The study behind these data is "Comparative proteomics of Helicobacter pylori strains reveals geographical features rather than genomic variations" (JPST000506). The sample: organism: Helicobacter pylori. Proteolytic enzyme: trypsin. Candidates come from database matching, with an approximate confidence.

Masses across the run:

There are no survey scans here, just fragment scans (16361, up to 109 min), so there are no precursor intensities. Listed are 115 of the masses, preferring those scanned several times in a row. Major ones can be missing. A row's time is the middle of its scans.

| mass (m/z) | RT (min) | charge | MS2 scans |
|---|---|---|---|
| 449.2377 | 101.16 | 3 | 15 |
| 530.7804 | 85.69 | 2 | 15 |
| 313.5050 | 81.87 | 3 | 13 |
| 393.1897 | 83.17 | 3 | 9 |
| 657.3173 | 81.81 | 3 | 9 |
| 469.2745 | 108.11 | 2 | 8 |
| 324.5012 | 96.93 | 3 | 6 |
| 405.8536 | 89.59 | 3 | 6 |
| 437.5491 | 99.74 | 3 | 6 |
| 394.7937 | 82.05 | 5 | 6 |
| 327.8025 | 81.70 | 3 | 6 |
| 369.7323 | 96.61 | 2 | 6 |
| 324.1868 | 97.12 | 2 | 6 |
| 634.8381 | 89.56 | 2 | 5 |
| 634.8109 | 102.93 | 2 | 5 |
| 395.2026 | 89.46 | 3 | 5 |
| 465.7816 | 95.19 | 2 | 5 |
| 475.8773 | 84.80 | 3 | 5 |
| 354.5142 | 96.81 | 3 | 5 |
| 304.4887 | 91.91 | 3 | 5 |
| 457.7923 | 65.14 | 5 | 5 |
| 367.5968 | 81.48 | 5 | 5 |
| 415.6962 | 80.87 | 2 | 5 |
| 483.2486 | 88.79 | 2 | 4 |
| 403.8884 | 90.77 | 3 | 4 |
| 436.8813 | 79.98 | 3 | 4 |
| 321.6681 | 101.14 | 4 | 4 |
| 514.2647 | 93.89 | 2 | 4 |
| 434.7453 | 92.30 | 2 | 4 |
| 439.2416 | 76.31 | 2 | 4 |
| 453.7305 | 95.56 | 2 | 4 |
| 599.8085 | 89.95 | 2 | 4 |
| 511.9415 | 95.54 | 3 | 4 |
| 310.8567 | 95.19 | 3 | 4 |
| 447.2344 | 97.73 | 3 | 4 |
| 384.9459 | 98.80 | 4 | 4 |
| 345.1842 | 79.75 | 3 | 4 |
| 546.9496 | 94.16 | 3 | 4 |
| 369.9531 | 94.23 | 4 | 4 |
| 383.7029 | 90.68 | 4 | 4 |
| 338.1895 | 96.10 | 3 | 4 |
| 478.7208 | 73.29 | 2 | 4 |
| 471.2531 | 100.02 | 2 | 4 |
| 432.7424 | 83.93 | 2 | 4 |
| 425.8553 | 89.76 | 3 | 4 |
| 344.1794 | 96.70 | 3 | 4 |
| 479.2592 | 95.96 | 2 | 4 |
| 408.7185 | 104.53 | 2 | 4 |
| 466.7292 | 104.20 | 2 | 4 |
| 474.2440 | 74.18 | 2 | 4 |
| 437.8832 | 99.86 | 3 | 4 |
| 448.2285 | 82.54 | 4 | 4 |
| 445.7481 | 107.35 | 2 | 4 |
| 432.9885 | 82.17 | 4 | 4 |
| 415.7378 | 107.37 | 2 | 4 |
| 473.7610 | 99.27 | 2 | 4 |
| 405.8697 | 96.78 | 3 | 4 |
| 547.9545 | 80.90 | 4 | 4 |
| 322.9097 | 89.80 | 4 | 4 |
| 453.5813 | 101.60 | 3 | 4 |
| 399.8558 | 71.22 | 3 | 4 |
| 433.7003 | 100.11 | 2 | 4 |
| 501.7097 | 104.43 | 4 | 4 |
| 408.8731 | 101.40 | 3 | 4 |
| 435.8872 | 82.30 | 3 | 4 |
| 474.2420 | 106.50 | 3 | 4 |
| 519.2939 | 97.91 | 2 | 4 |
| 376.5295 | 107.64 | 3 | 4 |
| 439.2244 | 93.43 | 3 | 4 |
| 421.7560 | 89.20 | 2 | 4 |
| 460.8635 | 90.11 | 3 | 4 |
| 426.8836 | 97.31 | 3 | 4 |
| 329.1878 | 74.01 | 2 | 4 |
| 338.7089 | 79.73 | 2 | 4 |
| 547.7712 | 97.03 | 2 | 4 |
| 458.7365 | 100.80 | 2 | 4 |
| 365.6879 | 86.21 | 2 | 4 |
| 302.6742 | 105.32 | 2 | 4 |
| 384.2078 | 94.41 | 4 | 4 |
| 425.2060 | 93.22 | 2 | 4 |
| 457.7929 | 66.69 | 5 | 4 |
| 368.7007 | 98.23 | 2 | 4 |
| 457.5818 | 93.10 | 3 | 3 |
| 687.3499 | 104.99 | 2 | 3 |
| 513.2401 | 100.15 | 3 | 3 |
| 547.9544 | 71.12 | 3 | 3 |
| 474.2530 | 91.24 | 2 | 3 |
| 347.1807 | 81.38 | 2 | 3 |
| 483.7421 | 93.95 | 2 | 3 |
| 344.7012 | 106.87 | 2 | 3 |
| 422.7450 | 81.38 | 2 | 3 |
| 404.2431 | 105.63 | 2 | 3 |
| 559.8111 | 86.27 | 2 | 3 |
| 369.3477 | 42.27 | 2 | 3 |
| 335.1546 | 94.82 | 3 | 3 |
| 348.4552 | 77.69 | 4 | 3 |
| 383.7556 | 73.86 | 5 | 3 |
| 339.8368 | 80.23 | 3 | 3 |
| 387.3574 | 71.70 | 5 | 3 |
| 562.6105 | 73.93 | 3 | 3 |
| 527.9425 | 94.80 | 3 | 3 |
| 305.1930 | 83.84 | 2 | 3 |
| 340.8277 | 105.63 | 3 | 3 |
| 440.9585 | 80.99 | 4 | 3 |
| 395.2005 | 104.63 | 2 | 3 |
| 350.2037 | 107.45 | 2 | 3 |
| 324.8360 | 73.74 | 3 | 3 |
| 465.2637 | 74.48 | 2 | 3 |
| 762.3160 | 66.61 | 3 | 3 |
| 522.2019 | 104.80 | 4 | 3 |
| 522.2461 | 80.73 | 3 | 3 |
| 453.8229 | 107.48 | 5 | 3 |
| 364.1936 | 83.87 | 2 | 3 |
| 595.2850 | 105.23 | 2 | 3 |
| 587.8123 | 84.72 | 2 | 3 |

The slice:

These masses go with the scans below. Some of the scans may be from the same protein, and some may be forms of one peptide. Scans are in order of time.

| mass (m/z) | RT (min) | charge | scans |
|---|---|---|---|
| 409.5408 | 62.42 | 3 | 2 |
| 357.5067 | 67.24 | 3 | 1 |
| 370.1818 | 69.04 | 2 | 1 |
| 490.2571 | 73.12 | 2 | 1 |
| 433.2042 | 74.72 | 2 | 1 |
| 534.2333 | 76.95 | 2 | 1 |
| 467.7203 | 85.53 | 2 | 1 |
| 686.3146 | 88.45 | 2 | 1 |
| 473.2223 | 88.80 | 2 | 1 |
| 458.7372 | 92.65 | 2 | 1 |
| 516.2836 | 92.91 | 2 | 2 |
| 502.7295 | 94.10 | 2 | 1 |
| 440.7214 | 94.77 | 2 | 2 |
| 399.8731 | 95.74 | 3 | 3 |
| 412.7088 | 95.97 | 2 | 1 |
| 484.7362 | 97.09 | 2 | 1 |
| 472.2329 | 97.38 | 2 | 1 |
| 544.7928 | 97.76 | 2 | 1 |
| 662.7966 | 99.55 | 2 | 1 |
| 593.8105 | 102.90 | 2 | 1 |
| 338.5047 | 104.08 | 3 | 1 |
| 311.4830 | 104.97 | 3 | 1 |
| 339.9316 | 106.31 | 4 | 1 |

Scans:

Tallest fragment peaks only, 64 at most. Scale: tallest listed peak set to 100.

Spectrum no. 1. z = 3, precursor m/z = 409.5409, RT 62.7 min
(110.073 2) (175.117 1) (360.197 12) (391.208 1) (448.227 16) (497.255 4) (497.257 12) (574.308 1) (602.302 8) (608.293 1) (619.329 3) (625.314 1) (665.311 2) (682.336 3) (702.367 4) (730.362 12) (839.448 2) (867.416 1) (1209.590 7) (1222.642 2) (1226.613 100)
Likeliest peptide: RAYGPGQHGQR
Confidence: confident
Not ruled out: none
Matched peaks:
110.073: immonium H
175.117: y1
360.197: y3
391.208: b3
448.227: b4
497.257: y4
574.308: a6
602.302: b6
608.293: y5-NH3
625.314: y5
665.311: y6-NH3
682.336: y6
702.367: a7
730.362: b7
867.416: b8
1226.613: precursor

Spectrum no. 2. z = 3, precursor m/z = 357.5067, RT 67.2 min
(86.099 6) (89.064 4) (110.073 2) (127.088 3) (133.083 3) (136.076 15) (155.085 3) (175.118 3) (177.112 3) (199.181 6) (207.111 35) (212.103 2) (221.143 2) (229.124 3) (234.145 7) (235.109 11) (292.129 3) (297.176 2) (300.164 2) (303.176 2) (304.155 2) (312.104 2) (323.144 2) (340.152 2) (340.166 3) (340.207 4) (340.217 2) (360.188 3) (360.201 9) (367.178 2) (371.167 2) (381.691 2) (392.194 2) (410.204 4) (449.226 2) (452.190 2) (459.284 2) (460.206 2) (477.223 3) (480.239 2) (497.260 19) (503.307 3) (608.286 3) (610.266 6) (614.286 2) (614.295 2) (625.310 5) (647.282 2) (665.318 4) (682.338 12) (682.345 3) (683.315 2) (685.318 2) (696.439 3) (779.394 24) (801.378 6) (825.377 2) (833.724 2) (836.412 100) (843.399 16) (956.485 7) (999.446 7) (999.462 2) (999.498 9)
Relative to scan 1, the neutral mass is about 156.10 Da lighter. Shared peaks include that scan's y1, y3, y4, y5 and y6. Shifted by that mass: scan 1's b3 to 235.109 (b2 here), b4 to 292.129 (b3 here).
Likeliest peptide: AYGPGQHGQR
Confidence: confident
Not ruled out: none
Matched peaks:
110.073: immonium H
136.076: immonium Y
175.118: y1
207.111: a2
212.103: int GPG
235.109: b2
292.129: b3
303.176: y2
323.144: int GQH
360.201: y3
371.167: b4-H2O
381.691: y7-NH3^2
410.204: y8-NH3^2
477.223: int PGQHG
480.239: y4-NH3
497.260: y4
608.286: y5-NH3
625.310: y5
665.318: y6-NH3
682.338: y6
779.394: y7
836.412: y8
999.462: y9

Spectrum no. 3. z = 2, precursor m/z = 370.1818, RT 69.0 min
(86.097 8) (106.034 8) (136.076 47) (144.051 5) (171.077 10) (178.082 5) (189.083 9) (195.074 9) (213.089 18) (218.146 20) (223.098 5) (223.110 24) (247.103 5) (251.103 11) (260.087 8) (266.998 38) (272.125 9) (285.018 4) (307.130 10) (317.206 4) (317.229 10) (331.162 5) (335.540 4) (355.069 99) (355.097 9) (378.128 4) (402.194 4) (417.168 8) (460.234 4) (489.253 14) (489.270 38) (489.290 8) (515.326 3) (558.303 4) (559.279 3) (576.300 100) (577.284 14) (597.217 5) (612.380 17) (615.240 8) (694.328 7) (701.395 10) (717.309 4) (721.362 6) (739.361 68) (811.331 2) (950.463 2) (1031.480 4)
Likeliest peptide: YSGDVAK
Confidence: leaning
Not ruled out: none
Matched peaks:
136.076: immonium Y
218.146: y2
223.110: a2
251.103: b2
260.087: int SGD
272.125: int GDV
489.270: y5
559.279: y6-NH3
576.300: y6
739.361: precursor

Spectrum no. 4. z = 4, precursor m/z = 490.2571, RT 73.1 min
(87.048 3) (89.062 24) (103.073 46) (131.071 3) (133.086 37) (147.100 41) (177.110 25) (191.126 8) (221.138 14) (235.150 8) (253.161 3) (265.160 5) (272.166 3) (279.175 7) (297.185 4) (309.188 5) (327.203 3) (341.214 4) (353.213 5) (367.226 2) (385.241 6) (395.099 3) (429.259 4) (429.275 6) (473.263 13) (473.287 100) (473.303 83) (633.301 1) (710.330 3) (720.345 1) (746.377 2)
Likeliest peptide: no reliable match

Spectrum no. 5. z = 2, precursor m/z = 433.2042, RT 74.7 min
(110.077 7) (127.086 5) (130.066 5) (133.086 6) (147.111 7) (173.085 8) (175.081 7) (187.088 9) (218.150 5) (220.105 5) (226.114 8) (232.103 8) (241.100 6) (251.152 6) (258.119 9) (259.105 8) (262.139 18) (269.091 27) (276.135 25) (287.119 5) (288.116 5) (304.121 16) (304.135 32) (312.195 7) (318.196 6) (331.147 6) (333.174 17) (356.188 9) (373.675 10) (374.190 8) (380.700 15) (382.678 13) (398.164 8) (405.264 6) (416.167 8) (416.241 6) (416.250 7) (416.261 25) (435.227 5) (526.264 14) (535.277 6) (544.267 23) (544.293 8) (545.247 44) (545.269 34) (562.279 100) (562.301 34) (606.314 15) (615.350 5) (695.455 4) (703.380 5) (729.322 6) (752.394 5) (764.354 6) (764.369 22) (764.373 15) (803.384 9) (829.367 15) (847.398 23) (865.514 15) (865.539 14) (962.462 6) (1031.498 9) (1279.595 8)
Likeliest peptide: not identified

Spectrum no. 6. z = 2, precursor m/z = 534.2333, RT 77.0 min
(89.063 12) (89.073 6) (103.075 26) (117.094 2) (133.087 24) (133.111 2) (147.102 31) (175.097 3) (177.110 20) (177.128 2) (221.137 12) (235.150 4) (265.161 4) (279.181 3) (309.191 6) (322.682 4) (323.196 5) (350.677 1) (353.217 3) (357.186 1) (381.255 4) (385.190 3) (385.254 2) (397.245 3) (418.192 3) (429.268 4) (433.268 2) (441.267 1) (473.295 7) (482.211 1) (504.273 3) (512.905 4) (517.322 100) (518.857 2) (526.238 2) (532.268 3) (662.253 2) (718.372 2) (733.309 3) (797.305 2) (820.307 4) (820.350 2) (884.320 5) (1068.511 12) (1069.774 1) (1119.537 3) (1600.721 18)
Likeliest peptide: not identified

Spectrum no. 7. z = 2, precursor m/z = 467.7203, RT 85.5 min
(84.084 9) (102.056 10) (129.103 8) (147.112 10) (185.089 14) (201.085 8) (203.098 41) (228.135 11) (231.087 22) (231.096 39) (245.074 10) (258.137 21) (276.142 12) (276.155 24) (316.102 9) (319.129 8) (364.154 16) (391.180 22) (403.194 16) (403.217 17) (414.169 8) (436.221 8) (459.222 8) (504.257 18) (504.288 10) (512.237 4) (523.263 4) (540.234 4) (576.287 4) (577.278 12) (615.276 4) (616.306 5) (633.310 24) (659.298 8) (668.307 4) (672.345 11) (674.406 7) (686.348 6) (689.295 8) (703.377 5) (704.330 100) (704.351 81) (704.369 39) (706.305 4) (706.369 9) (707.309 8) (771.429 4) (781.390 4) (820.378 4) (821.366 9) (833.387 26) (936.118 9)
Likeliest peptide: TEAELDEK
Confidence: confident
Not ruled out: none
Matched peaks:
102.056: immonium E
129.103: y1-H2O
147.112: y1
231.096: b2
276.155: y2
391.180: y3
504.257: y4
633.310: y5
659.298: b6
686.348: y6-H2O
704.351: y6
833.387: y7

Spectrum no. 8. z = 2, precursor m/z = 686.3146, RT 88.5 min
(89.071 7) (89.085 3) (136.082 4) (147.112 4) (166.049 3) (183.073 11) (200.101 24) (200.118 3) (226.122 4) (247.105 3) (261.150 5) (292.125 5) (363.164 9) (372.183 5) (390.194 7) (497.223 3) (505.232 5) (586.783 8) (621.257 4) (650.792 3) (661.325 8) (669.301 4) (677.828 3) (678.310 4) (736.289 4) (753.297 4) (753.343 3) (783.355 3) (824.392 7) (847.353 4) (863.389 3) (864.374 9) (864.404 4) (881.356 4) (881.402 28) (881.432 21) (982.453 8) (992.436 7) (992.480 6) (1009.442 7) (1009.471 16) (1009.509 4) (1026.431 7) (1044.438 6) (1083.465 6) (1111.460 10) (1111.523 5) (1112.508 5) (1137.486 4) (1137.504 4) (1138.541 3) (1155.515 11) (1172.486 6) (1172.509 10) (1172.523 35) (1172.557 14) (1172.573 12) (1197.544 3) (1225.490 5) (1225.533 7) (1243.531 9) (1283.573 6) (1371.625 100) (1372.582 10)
Likeliest peptide: AQYQGYRDENK
Confidence: confident
Not ruled out: none
Matched peaks:
147.112: y1
183.073: b2-NH3
200.101: b2
363.164: b3
372.183: y3-H2O
390.194: y3
505.232: y4
650.792: y10^2
661.325: y5
824.392: y6
863.389: y7-H2O
864.374: y7-NH3
881.402: y7
982.453: b8
992.436: y8-NH3
1009.471: y8
1111.460: b9
1155.515: y9-NH3
1172.523: y9
1225.533: b10
1283.573: y10-NH3
1371.625: precursor

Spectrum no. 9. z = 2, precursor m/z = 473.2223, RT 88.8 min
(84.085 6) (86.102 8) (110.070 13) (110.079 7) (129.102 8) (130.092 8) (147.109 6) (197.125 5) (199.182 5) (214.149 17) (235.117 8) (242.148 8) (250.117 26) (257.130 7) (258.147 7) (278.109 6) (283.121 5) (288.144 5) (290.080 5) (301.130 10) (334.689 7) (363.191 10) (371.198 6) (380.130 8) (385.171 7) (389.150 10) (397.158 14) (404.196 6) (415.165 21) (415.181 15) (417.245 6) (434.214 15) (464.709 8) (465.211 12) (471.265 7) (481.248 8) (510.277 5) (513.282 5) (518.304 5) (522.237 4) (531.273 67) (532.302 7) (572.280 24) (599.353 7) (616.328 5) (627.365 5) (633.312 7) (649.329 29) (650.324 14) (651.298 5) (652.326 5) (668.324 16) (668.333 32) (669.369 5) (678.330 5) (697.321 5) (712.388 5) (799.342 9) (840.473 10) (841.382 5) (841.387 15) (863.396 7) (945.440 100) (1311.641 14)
Likeliest peptide: NYHPASEK
Confidence: fairly confident
Not ruled out: none
Matched peaks:
110.070: immonium H
129.102: y1-H2O
147.109: y1
250.117: a2
258.147: y2-H2O
278.109: b2
363.191: y3
385.171: int PASE
397.158: b3-H2O
415.165: b3
434.214: y4
464.709: precursor-NH3^2
531.273: y5
650.324: y6-H2O
651.298: y6-NH3
668.333: y6
799.342: b7
945.440: precursor

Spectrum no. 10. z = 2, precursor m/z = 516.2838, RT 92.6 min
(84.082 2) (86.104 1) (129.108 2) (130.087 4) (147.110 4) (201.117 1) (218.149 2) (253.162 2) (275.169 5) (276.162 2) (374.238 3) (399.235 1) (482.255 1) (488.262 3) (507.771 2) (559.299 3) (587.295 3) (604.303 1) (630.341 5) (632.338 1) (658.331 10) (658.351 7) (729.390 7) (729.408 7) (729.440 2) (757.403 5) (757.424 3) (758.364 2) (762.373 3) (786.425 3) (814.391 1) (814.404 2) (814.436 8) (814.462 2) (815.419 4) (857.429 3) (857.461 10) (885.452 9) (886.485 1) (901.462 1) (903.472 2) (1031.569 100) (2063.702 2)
Likeliest peptide: IREGMAVGAK
Confidence: confident
Not ruled out: none
Matched peaks:
130.087: y1-NH3
218.149: y2
253.162: b2-NH3
275.169: y3
374.238: y4
399.235: b3
507.771: precursor-NH3^2
559.299: y6-NH3
587.295: b5
630.341: a6
658.331: b6
729.408: a7
757.403: b7
762.373: y8
786.425: a8
814.436: b8
857.461: a9
885.452: b9
901.462: y9-NH3
1031.569: precursor

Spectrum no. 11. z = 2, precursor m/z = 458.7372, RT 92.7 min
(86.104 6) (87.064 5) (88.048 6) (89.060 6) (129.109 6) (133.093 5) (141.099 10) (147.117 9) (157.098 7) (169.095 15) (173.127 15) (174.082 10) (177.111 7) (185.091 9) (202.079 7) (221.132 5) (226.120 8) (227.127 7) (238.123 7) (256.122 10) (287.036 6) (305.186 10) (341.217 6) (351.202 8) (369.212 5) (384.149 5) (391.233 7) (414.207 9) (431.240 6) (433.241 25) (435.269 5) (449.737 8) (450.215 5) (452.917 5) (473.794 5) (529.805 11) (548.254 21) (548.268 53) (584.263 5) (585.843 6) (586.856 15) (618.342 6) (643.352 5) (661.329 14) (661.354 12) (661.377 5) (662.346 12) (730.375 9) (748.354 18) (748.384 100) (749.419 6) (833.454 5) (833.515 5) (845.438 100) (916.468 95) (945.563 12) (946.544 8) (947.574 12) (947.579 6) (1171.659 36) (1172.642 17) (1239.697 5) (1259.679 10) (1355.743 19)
Likeliest peptide: APSLN[Deamidated]GASAK
Confidence: confident
Not ruled out: none
Matched peaks:
169.095: b2
238.123: b3-H2O
305.186: y3
341.217: a4
351.202: b4-H2O
369.212: b4
433.241: y5
449.737: precursor-H2O^2
548.268: y6
643.352: y7-H2O
661.354: y7
730.375: y8-H2O
748.384: y8
845.438: y9
916.468: precursor

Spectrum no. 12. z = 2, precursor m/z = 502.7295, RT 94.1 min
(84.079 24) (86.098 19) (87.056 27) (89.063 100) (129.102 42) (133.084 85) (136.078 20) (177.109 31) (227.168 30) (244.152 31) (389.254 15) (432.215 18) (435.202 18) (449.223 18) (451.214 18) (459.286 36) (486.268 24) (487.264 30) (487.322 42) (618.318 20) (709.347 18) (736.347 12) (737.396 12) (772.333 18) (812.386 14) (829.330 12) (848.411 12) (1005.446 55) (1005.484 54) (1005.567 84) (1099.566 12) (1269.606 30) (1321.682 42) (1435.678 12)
Likeliest peptide: no peptide assigned

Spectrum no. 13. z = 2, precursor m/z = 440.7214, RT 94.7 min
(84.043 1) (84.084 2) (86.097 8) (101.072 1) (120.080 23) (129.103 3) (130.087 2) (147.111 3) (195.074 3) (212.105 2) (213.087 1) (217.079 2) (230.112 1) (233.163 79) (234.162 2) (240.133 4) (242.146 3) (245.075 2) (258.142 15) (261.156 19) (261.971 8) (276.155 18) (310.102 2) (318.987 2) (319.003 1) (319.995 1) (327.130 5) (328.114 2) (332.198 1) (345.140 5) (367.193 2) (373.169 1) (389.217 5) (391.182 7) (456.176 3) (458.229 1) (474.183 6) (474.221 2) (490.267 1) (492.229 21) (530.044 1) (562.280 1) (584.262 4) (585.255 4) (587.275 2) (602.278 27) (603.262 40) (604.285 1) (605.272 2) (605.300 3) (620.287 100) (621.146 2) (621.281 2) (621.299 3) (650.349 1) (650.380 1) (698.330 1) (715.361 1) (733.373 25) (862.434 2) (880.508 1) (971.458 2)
Likeliest peptide: FIQTDEK
Confidence: confident
Not ruled out: none
Matched peaks:
84.043: immonium E-H2O
86.097: immonium L/I
101.072: immonium Q
120.080: immonium F
129.103: y1-H2O
130.087: y1-NH3
147.111: y1
217.079: int TD
230.112: int QT
233.163: a2
245.075: int DE
258.142: y2-H2O
261.156: b2
276.155: y2
327.130: int QTD-H2O
345.140: int QTD
367.193: y6^2
373.169: y3-H2O
389.217: b3
391.182: y3
474.183: int QTDE
474.221: y4-H2O
490.267: b4
492.229: y4
587.275: b5-H2O
602.278: y5-H2O
603.262: y5-NH3
605.300: b5
620.287: y5
715.361: y6-H2O
733.373: y6

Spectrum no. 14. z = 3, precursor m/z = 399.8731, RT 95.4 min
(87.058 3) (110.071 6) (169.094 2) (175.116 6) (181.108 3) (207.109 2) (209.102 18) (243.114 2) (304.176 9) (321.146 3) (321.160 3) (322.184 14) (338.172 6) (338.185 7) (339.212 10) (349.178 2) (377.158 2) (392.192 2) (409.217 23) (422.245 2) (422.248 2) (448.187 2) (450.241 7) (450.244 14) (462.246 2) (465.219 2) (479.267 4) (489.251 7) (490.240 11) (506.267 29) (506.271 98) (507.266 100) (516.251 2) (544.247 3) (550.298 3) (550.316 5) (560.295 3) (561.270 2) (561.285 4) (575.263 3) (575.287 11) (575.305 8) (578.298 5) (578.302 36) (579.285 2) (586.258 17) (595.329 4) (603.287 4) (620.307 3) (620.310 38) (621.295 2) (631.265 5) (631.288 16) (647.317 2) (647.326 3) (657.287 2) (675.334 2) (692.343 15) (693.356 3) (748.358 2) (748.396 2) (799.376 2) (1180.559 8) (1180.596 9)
Likeliest peptide: HAIQGANPAYR
Confidence: confident
Not ruled out: none
Matched peaks:
110.071: immonium H
169.094: int PA
175.116: y1
181.108: a2
209.102: b2
304.176: b3-H2O
321.160: y2-NH3
322.184: b3
338.185: y2
392.192: y3-NH3
409.217: y3
422.248: a4
450.244: b4
479.267: a5
489.251: b5-H2O
490.240: b5-NH3
506.271: y4
507.266: b5
560.295: b6-H2O
561.285: b6-NH3
578.302: b6
603.287: y5-NH3
620.310: y5
692.343: b7
748.358: y7

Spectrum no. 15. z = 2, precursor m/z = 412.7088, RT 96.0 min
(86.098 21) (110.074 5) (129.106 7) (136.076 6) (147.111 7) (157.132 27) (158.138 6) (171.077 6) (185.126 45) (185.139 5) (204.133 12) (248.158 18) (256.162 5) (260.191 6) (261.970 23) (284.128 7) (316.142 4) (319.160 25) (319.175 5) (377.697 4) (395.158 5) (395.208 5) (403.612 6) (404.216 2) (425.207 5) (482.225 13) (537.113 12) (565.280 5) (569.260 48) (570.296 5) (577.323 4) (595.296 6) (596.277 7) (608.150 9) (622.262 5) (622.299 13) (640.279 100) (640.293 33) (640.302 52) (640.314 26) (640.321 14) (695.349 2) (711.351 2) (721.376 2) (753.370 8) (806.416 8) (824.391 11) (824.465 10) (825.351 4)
Likeliest peptide: ALASYDK[Carbamidomethyl]
Confidence: tentative
Not ruled out: ALASYD[Carbamidomethyl]K (doubtful)
Positional isomers that this scan does not fully resolve.
Matched peaks, assuming the first:
86.098: immonium L/I
136.076: immonium Y
157.132: a2
185.126: b2
204.133: y1
256.162: b3
319.160: y2
482.225: y3
569.260: y4
640.293: y5
753.370: y6

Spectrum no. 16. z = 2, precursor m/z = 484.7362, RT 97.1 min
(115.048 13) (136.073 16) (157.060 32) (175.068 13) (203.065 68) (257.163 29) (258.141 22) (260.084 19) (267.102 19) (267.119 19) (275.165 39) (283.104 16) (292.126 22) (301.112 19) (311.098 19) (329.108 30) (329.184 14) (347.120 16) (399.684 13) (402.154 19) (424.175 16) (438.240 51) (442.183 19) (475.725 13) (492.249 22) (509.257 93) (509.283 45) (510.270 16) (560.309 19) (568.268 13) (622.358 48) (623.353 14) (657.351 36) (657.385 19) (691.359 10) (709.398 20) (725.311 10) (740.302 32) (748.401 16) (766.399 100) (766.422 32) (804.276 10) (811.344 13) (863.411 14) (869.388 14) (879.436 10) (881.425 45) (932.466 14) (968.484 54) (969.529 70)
Likeliest peptide: SN[Deamidated]GSIAYQK
Confidence: fairly confident
Not ruled out: none
Matched peaks:
136.073: immonium Y
175.068: a2
203.065: b2
258.141: y2-NH3
260.084: b3
329.108: b4-H2O
329.184: int GSIA
347.120: b4
438.240: y3
475.725: precursor-H2O^2
492.249: y4-NH3
622.358: y5
709.398: y6
748.401: y7-H2O
766.399: y7
863.411: y8-H2O
881.425: y8

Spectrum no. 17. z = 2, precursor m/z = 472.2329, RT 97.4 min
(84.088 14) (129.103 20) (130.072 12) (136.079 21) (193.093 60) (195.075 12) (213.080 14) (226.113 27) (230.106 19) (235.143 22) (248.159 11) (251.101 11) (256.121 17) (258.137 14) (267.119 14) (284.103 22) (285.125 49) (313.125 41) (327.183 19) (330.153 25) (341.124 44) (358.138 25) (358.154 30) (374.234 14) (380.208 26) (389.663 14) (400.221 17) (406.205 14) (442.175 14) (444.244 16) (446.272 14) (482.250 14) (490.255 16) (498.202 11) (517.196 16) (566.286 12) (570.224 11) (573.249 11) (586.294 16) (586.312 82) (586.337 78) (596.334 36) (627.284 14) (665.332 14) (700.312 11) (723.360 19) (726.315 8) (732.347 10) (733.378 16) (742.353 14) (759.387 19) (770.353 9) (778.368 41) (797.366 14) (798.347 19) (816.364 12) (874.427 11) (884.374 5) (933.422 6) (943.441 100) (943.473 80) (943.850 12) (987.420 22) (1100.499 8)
Likeliest peptide: not identified

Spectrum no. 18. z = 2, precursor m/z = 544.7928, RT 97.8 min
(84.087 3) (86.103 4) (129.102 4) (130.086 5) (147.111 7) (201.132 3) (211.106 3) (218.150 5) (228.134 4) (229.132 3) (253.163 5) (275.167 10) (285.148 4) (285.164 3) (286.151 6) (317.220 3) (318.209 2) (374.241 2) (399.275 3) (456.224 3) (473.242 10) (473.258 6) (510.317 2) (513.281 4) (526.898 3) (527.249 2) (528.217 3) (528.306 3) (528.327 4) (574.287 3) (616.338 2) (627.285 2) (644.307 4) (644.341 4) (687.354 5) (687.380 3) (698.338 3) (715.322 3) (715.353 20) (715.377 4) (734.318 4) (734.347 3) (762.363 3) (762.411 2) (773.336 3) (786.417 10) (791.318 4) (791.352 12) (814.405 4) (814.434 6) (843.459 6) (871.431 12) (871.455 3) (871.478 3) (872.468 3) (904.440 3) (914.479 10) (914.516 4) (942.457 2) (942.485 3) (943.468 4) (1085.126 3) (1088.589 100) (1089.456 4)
Likeliest peptide: [Carbamidomethyl]-IREGMAVGAK
Confidence: tentative
Not ruled out: IRE[Carbamidomethyl]GMAVGAK (doubtful)
Positional isomers that this scan does not fully resolve.
Matched peaks, assuming the first:
129.102: y1-H2O
130.086: y1-NH3
147.111: y1
218.150: y2
275.167: y3
374.241: y4
513.281: b4
627.285: b5-NH3
644.307: b5
698.338: b6-NH3
715.353: b6
814.434: b7
871.455: b8
942.485: b9
1088.589: precursor

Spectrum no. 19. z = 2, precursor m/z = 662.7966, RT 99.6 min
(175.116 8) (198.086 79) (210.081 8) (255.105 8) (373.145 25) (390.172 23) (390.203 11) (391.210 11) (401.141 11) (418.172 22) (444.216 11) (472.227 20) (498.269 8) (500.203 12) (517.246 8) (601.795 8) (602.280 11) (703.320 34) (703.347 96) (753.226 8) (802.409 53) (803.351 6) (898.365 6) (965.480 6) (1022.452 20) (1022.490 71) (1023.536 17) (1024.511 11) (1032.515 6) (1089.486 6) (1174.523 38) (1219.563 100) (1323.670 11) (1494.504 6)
Likeliest peptide: no peptide assigned

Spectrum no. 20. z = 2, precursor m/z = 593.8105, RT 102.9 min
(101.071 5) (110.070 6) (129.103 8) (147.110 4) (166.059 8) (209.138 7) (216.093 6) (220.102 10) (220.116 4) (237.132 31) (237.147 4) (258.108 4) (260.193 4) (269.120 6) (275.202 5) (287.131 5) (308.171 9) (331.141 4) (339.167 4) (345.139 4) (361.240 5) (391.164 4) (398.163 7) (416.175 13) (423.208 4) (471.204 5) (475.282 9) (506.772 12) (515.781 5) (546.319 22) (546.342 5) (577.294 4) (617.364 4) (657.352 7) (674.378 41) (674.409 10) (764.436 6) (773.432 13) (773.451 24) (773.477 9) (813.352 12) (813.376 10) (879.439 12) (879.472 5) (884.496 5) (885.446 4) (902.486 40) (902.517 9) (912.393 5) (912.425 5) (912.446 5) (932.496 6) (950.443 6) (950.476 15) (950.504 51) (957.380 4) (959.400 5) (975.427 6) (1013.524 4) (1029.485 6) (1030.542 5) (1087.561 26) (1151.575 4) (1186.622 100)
Likeliest peptide: VHADFENVKK
Confidence: confident
Not ruled out: none
Matched peaks:
110.070: immonium H
129.103: y1-H2O
209.138: a2
237.132: b2
308.171: b3
391.164: int FEN
471.204: int HADF
617.364: y5
764.436: y6
813.352: b7
879.472: y7
912.425: b8
932.496: y8-H2O
950.504: y8
1087.561: y9
1186.622: precursor

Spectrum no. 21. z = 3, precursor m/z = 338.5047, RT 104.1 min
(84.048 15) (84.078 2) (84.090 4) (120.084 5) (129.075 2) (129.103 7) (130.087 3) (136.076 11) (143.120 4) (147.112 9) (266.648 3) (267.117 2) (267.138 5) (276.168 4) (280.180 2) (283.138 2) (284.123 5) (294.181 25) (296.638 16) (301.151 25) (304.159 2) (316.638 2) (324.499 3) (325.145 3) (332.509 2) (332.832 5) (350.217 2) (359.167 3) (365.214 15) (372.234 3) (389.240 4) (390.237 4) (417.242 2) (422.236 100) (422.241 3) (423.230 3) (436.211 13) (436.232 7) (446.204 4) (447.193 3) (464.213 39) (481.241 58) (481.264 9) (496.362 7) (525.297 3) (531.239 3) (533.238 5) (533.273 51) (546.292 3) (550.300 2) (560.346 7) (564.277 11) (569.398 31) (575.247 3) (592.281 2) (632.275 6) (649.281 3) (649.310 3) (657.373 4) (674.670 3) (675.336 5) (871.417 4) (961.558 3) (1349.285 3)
Likeliest peptide: KGDYQGAFK
Confidence: confident
Not ruled out: none
Matched peaks:
129.103: y1-H2O
130.087: y1-NH3
136.076: immonium Y
147.112: y1
267.138: y5-NH3^2
276.168: y2-H2O
283.138: b3-H2O
284.123: b3-NH3
294.181: y2
296.638: b5^2
301.151: b3
316.638: b6-NH3^2
325.145: b6^2
332.509: precursor-H2O^3
332.832: precursor-NH3^3
365.214: y3
422.241: y4
446.204: b4-H2O
447.193: b4-NH3
464.213: b4
533.273: y5-NH3
550.300: y5
564.277: a5
575.247: b5-NH3
592.281: b5
632.275: b6-NH3

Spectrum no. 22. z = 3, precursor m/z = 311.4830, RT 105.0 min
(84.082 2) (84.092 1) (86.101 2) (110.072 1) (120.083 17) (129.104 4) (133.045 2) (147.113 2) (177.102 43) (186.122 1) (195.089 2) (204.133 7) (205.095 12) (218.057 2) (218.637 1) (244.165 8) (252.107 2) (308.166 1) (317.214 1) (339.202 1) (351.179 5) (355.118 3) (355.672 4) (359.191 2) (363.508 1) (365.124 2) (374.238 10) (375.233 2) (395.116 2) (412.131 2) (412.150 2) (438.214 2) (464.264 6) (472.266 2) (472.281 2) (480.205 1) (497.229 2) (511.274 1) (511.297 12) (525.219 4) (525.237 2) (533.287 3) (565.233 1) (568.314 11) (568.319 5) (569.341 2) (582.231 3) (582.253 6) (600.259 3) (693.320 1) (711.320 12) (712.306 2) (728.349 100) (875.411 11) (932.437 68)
Likeliest peptide: GFC[Carbamidomethyl]GHGIGK
Confidence: confident
Not ruled out: none
Matched peaks:
110.072: immonium H
120.083: immonium F
147.113: y1
177.102: a2
186.122: y2-H2O
204.133: y2
205.095: b2
218.057: int C[Carbamidomethyl]G
252.107: int GHG
317.214: y3
355.118: int C[Carbamidomethyl]GH
365.124: b3
374.238: y4
438.214: y8^2
511.297: y5
568.319: y6
711.320: y7-NH3
728.349: y7
875.411: y8
932.437: precursor

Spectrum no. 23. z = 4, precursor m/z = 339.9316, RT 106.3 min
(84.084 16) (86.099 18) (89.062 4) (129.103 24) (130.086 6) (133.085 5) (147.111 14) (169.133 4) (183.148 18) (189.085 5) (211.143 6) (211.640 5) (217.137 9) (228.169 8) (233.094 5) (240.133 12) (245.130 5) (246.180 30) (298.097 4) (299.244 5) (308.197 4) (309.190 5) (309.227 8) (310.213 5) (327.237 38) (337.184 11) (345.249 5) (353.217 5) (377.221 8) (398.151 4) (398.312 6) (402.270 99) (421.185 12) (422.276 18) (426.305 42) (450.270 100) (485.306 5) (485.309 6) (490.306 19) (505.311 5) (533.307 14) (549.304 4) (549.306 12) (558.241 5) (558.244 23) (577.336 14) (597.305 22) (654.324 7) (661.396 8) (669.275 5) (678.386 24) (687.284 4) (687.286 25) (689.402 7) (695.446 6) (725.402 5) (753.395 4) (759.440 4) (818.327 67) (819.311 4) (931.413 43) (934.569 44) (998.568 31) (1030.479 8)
Likeliest peptide: KVVVIMEHC[Carbamidomethyl]NK
Confidence: confident
Not ruled out: none
Matched peaks:
129.103: y1-H2O
130.086: y1-NH3
147.111: y1
211.143: b2-NH3
228.169: b2
299.244: a3
309.227: b3-H2O
310.213: b3-NH3
327.237: b3
398.151: int MEH
398.312: a4
421.185: y3
426.305: b4
558.244: y4
669.275: y5-H2O
687.286: y5
818.327: y6
931.413: y7
1030.479: y8

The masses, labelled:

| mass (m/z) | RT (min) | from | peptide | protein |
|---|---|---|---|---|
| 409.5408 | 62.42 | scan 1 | RAYGPGQHGQR | rpsD |
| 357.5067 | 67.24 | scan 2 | AYGPGQHGQR | rpsD |
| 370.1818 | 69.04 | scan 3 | YSGDVAK (uncertain) | guaB, if the peptide is right |
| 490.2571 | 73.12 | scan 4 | no label | - |
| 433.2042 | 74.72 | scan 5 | no label | - |
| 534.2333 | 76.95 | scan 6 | no label | - |
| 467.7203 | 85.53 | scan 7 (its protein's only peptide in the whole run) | TEAELDEK | Outer membrane protein (A0AAE7TR52) (rests on one peptide) |
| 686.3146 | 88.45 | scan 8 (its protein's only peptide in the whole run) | AQYQGYRDENK | zwf (rests on one peptide) |
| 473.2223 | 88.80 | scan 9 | NYHPASEK | hpaA |
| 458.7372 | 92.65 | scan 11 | APSLN[Deamidated]GASAK | gatA |
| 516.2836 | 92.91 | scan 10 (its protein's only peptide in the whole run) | IREGMAVGAK | rplE (rests on one peptide) |
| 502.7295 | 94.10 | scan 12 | no label | - |
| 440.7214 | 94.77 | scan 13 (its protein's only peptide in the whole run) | FIQTDEK | Aminotransferase (A0ABD6QZB1) (rests on one peptide) |
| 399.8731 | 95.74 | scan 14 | HAIQGANPAYR | Putative L-lactate dehydrogenase subunit YkgG (A0A238GTJ9) |
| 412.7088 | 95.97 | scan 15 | ALASYDK[Carbamidomethyl] (uncertain) | hcpC, if the peptide is right |
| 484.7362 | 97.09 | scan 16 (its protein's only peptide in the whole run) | SN[Deamidated]GSIAYQK | ParA family protein (A0A1Q2PBS4) (rests on one peptide) |
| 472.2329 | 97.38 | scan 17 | no label | - |
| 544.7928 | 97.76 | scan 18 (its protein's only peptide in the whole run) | [Carbamidomethyl]-IREGMAVGAK (only a guess) | rplE, if the peptide is right (rests on one peptide) |
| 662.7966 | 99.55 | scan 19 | no label | - |
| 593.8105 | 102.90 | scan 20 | VHADFENVKK | grpE |
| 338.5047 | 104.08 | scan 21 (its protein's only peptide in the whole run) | KGDYQGAFK | Beta-lactamase (A5JGF3) (rests on one peptide) |
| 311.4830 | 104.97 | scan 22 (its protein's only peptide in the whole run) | GFC[Carbamidomethyl]GHGIGK | map (rests on one peptide) |
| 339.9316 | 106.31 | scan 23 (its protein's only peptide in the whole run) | KVVVIMEHC[Carbamidomethyl]NK | a variant or close relative of Succinyl-CoA:3-ketoacid coenzyme A transferase subunit B (A0AB74KNG9) (rests on one peptide) |

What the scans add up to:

- Scans 1 and 2: 2 peptides of Small ribosomal subunit protein uS4 (rpsD, P56011). These scans cover residues 36-46 of its 208 residues.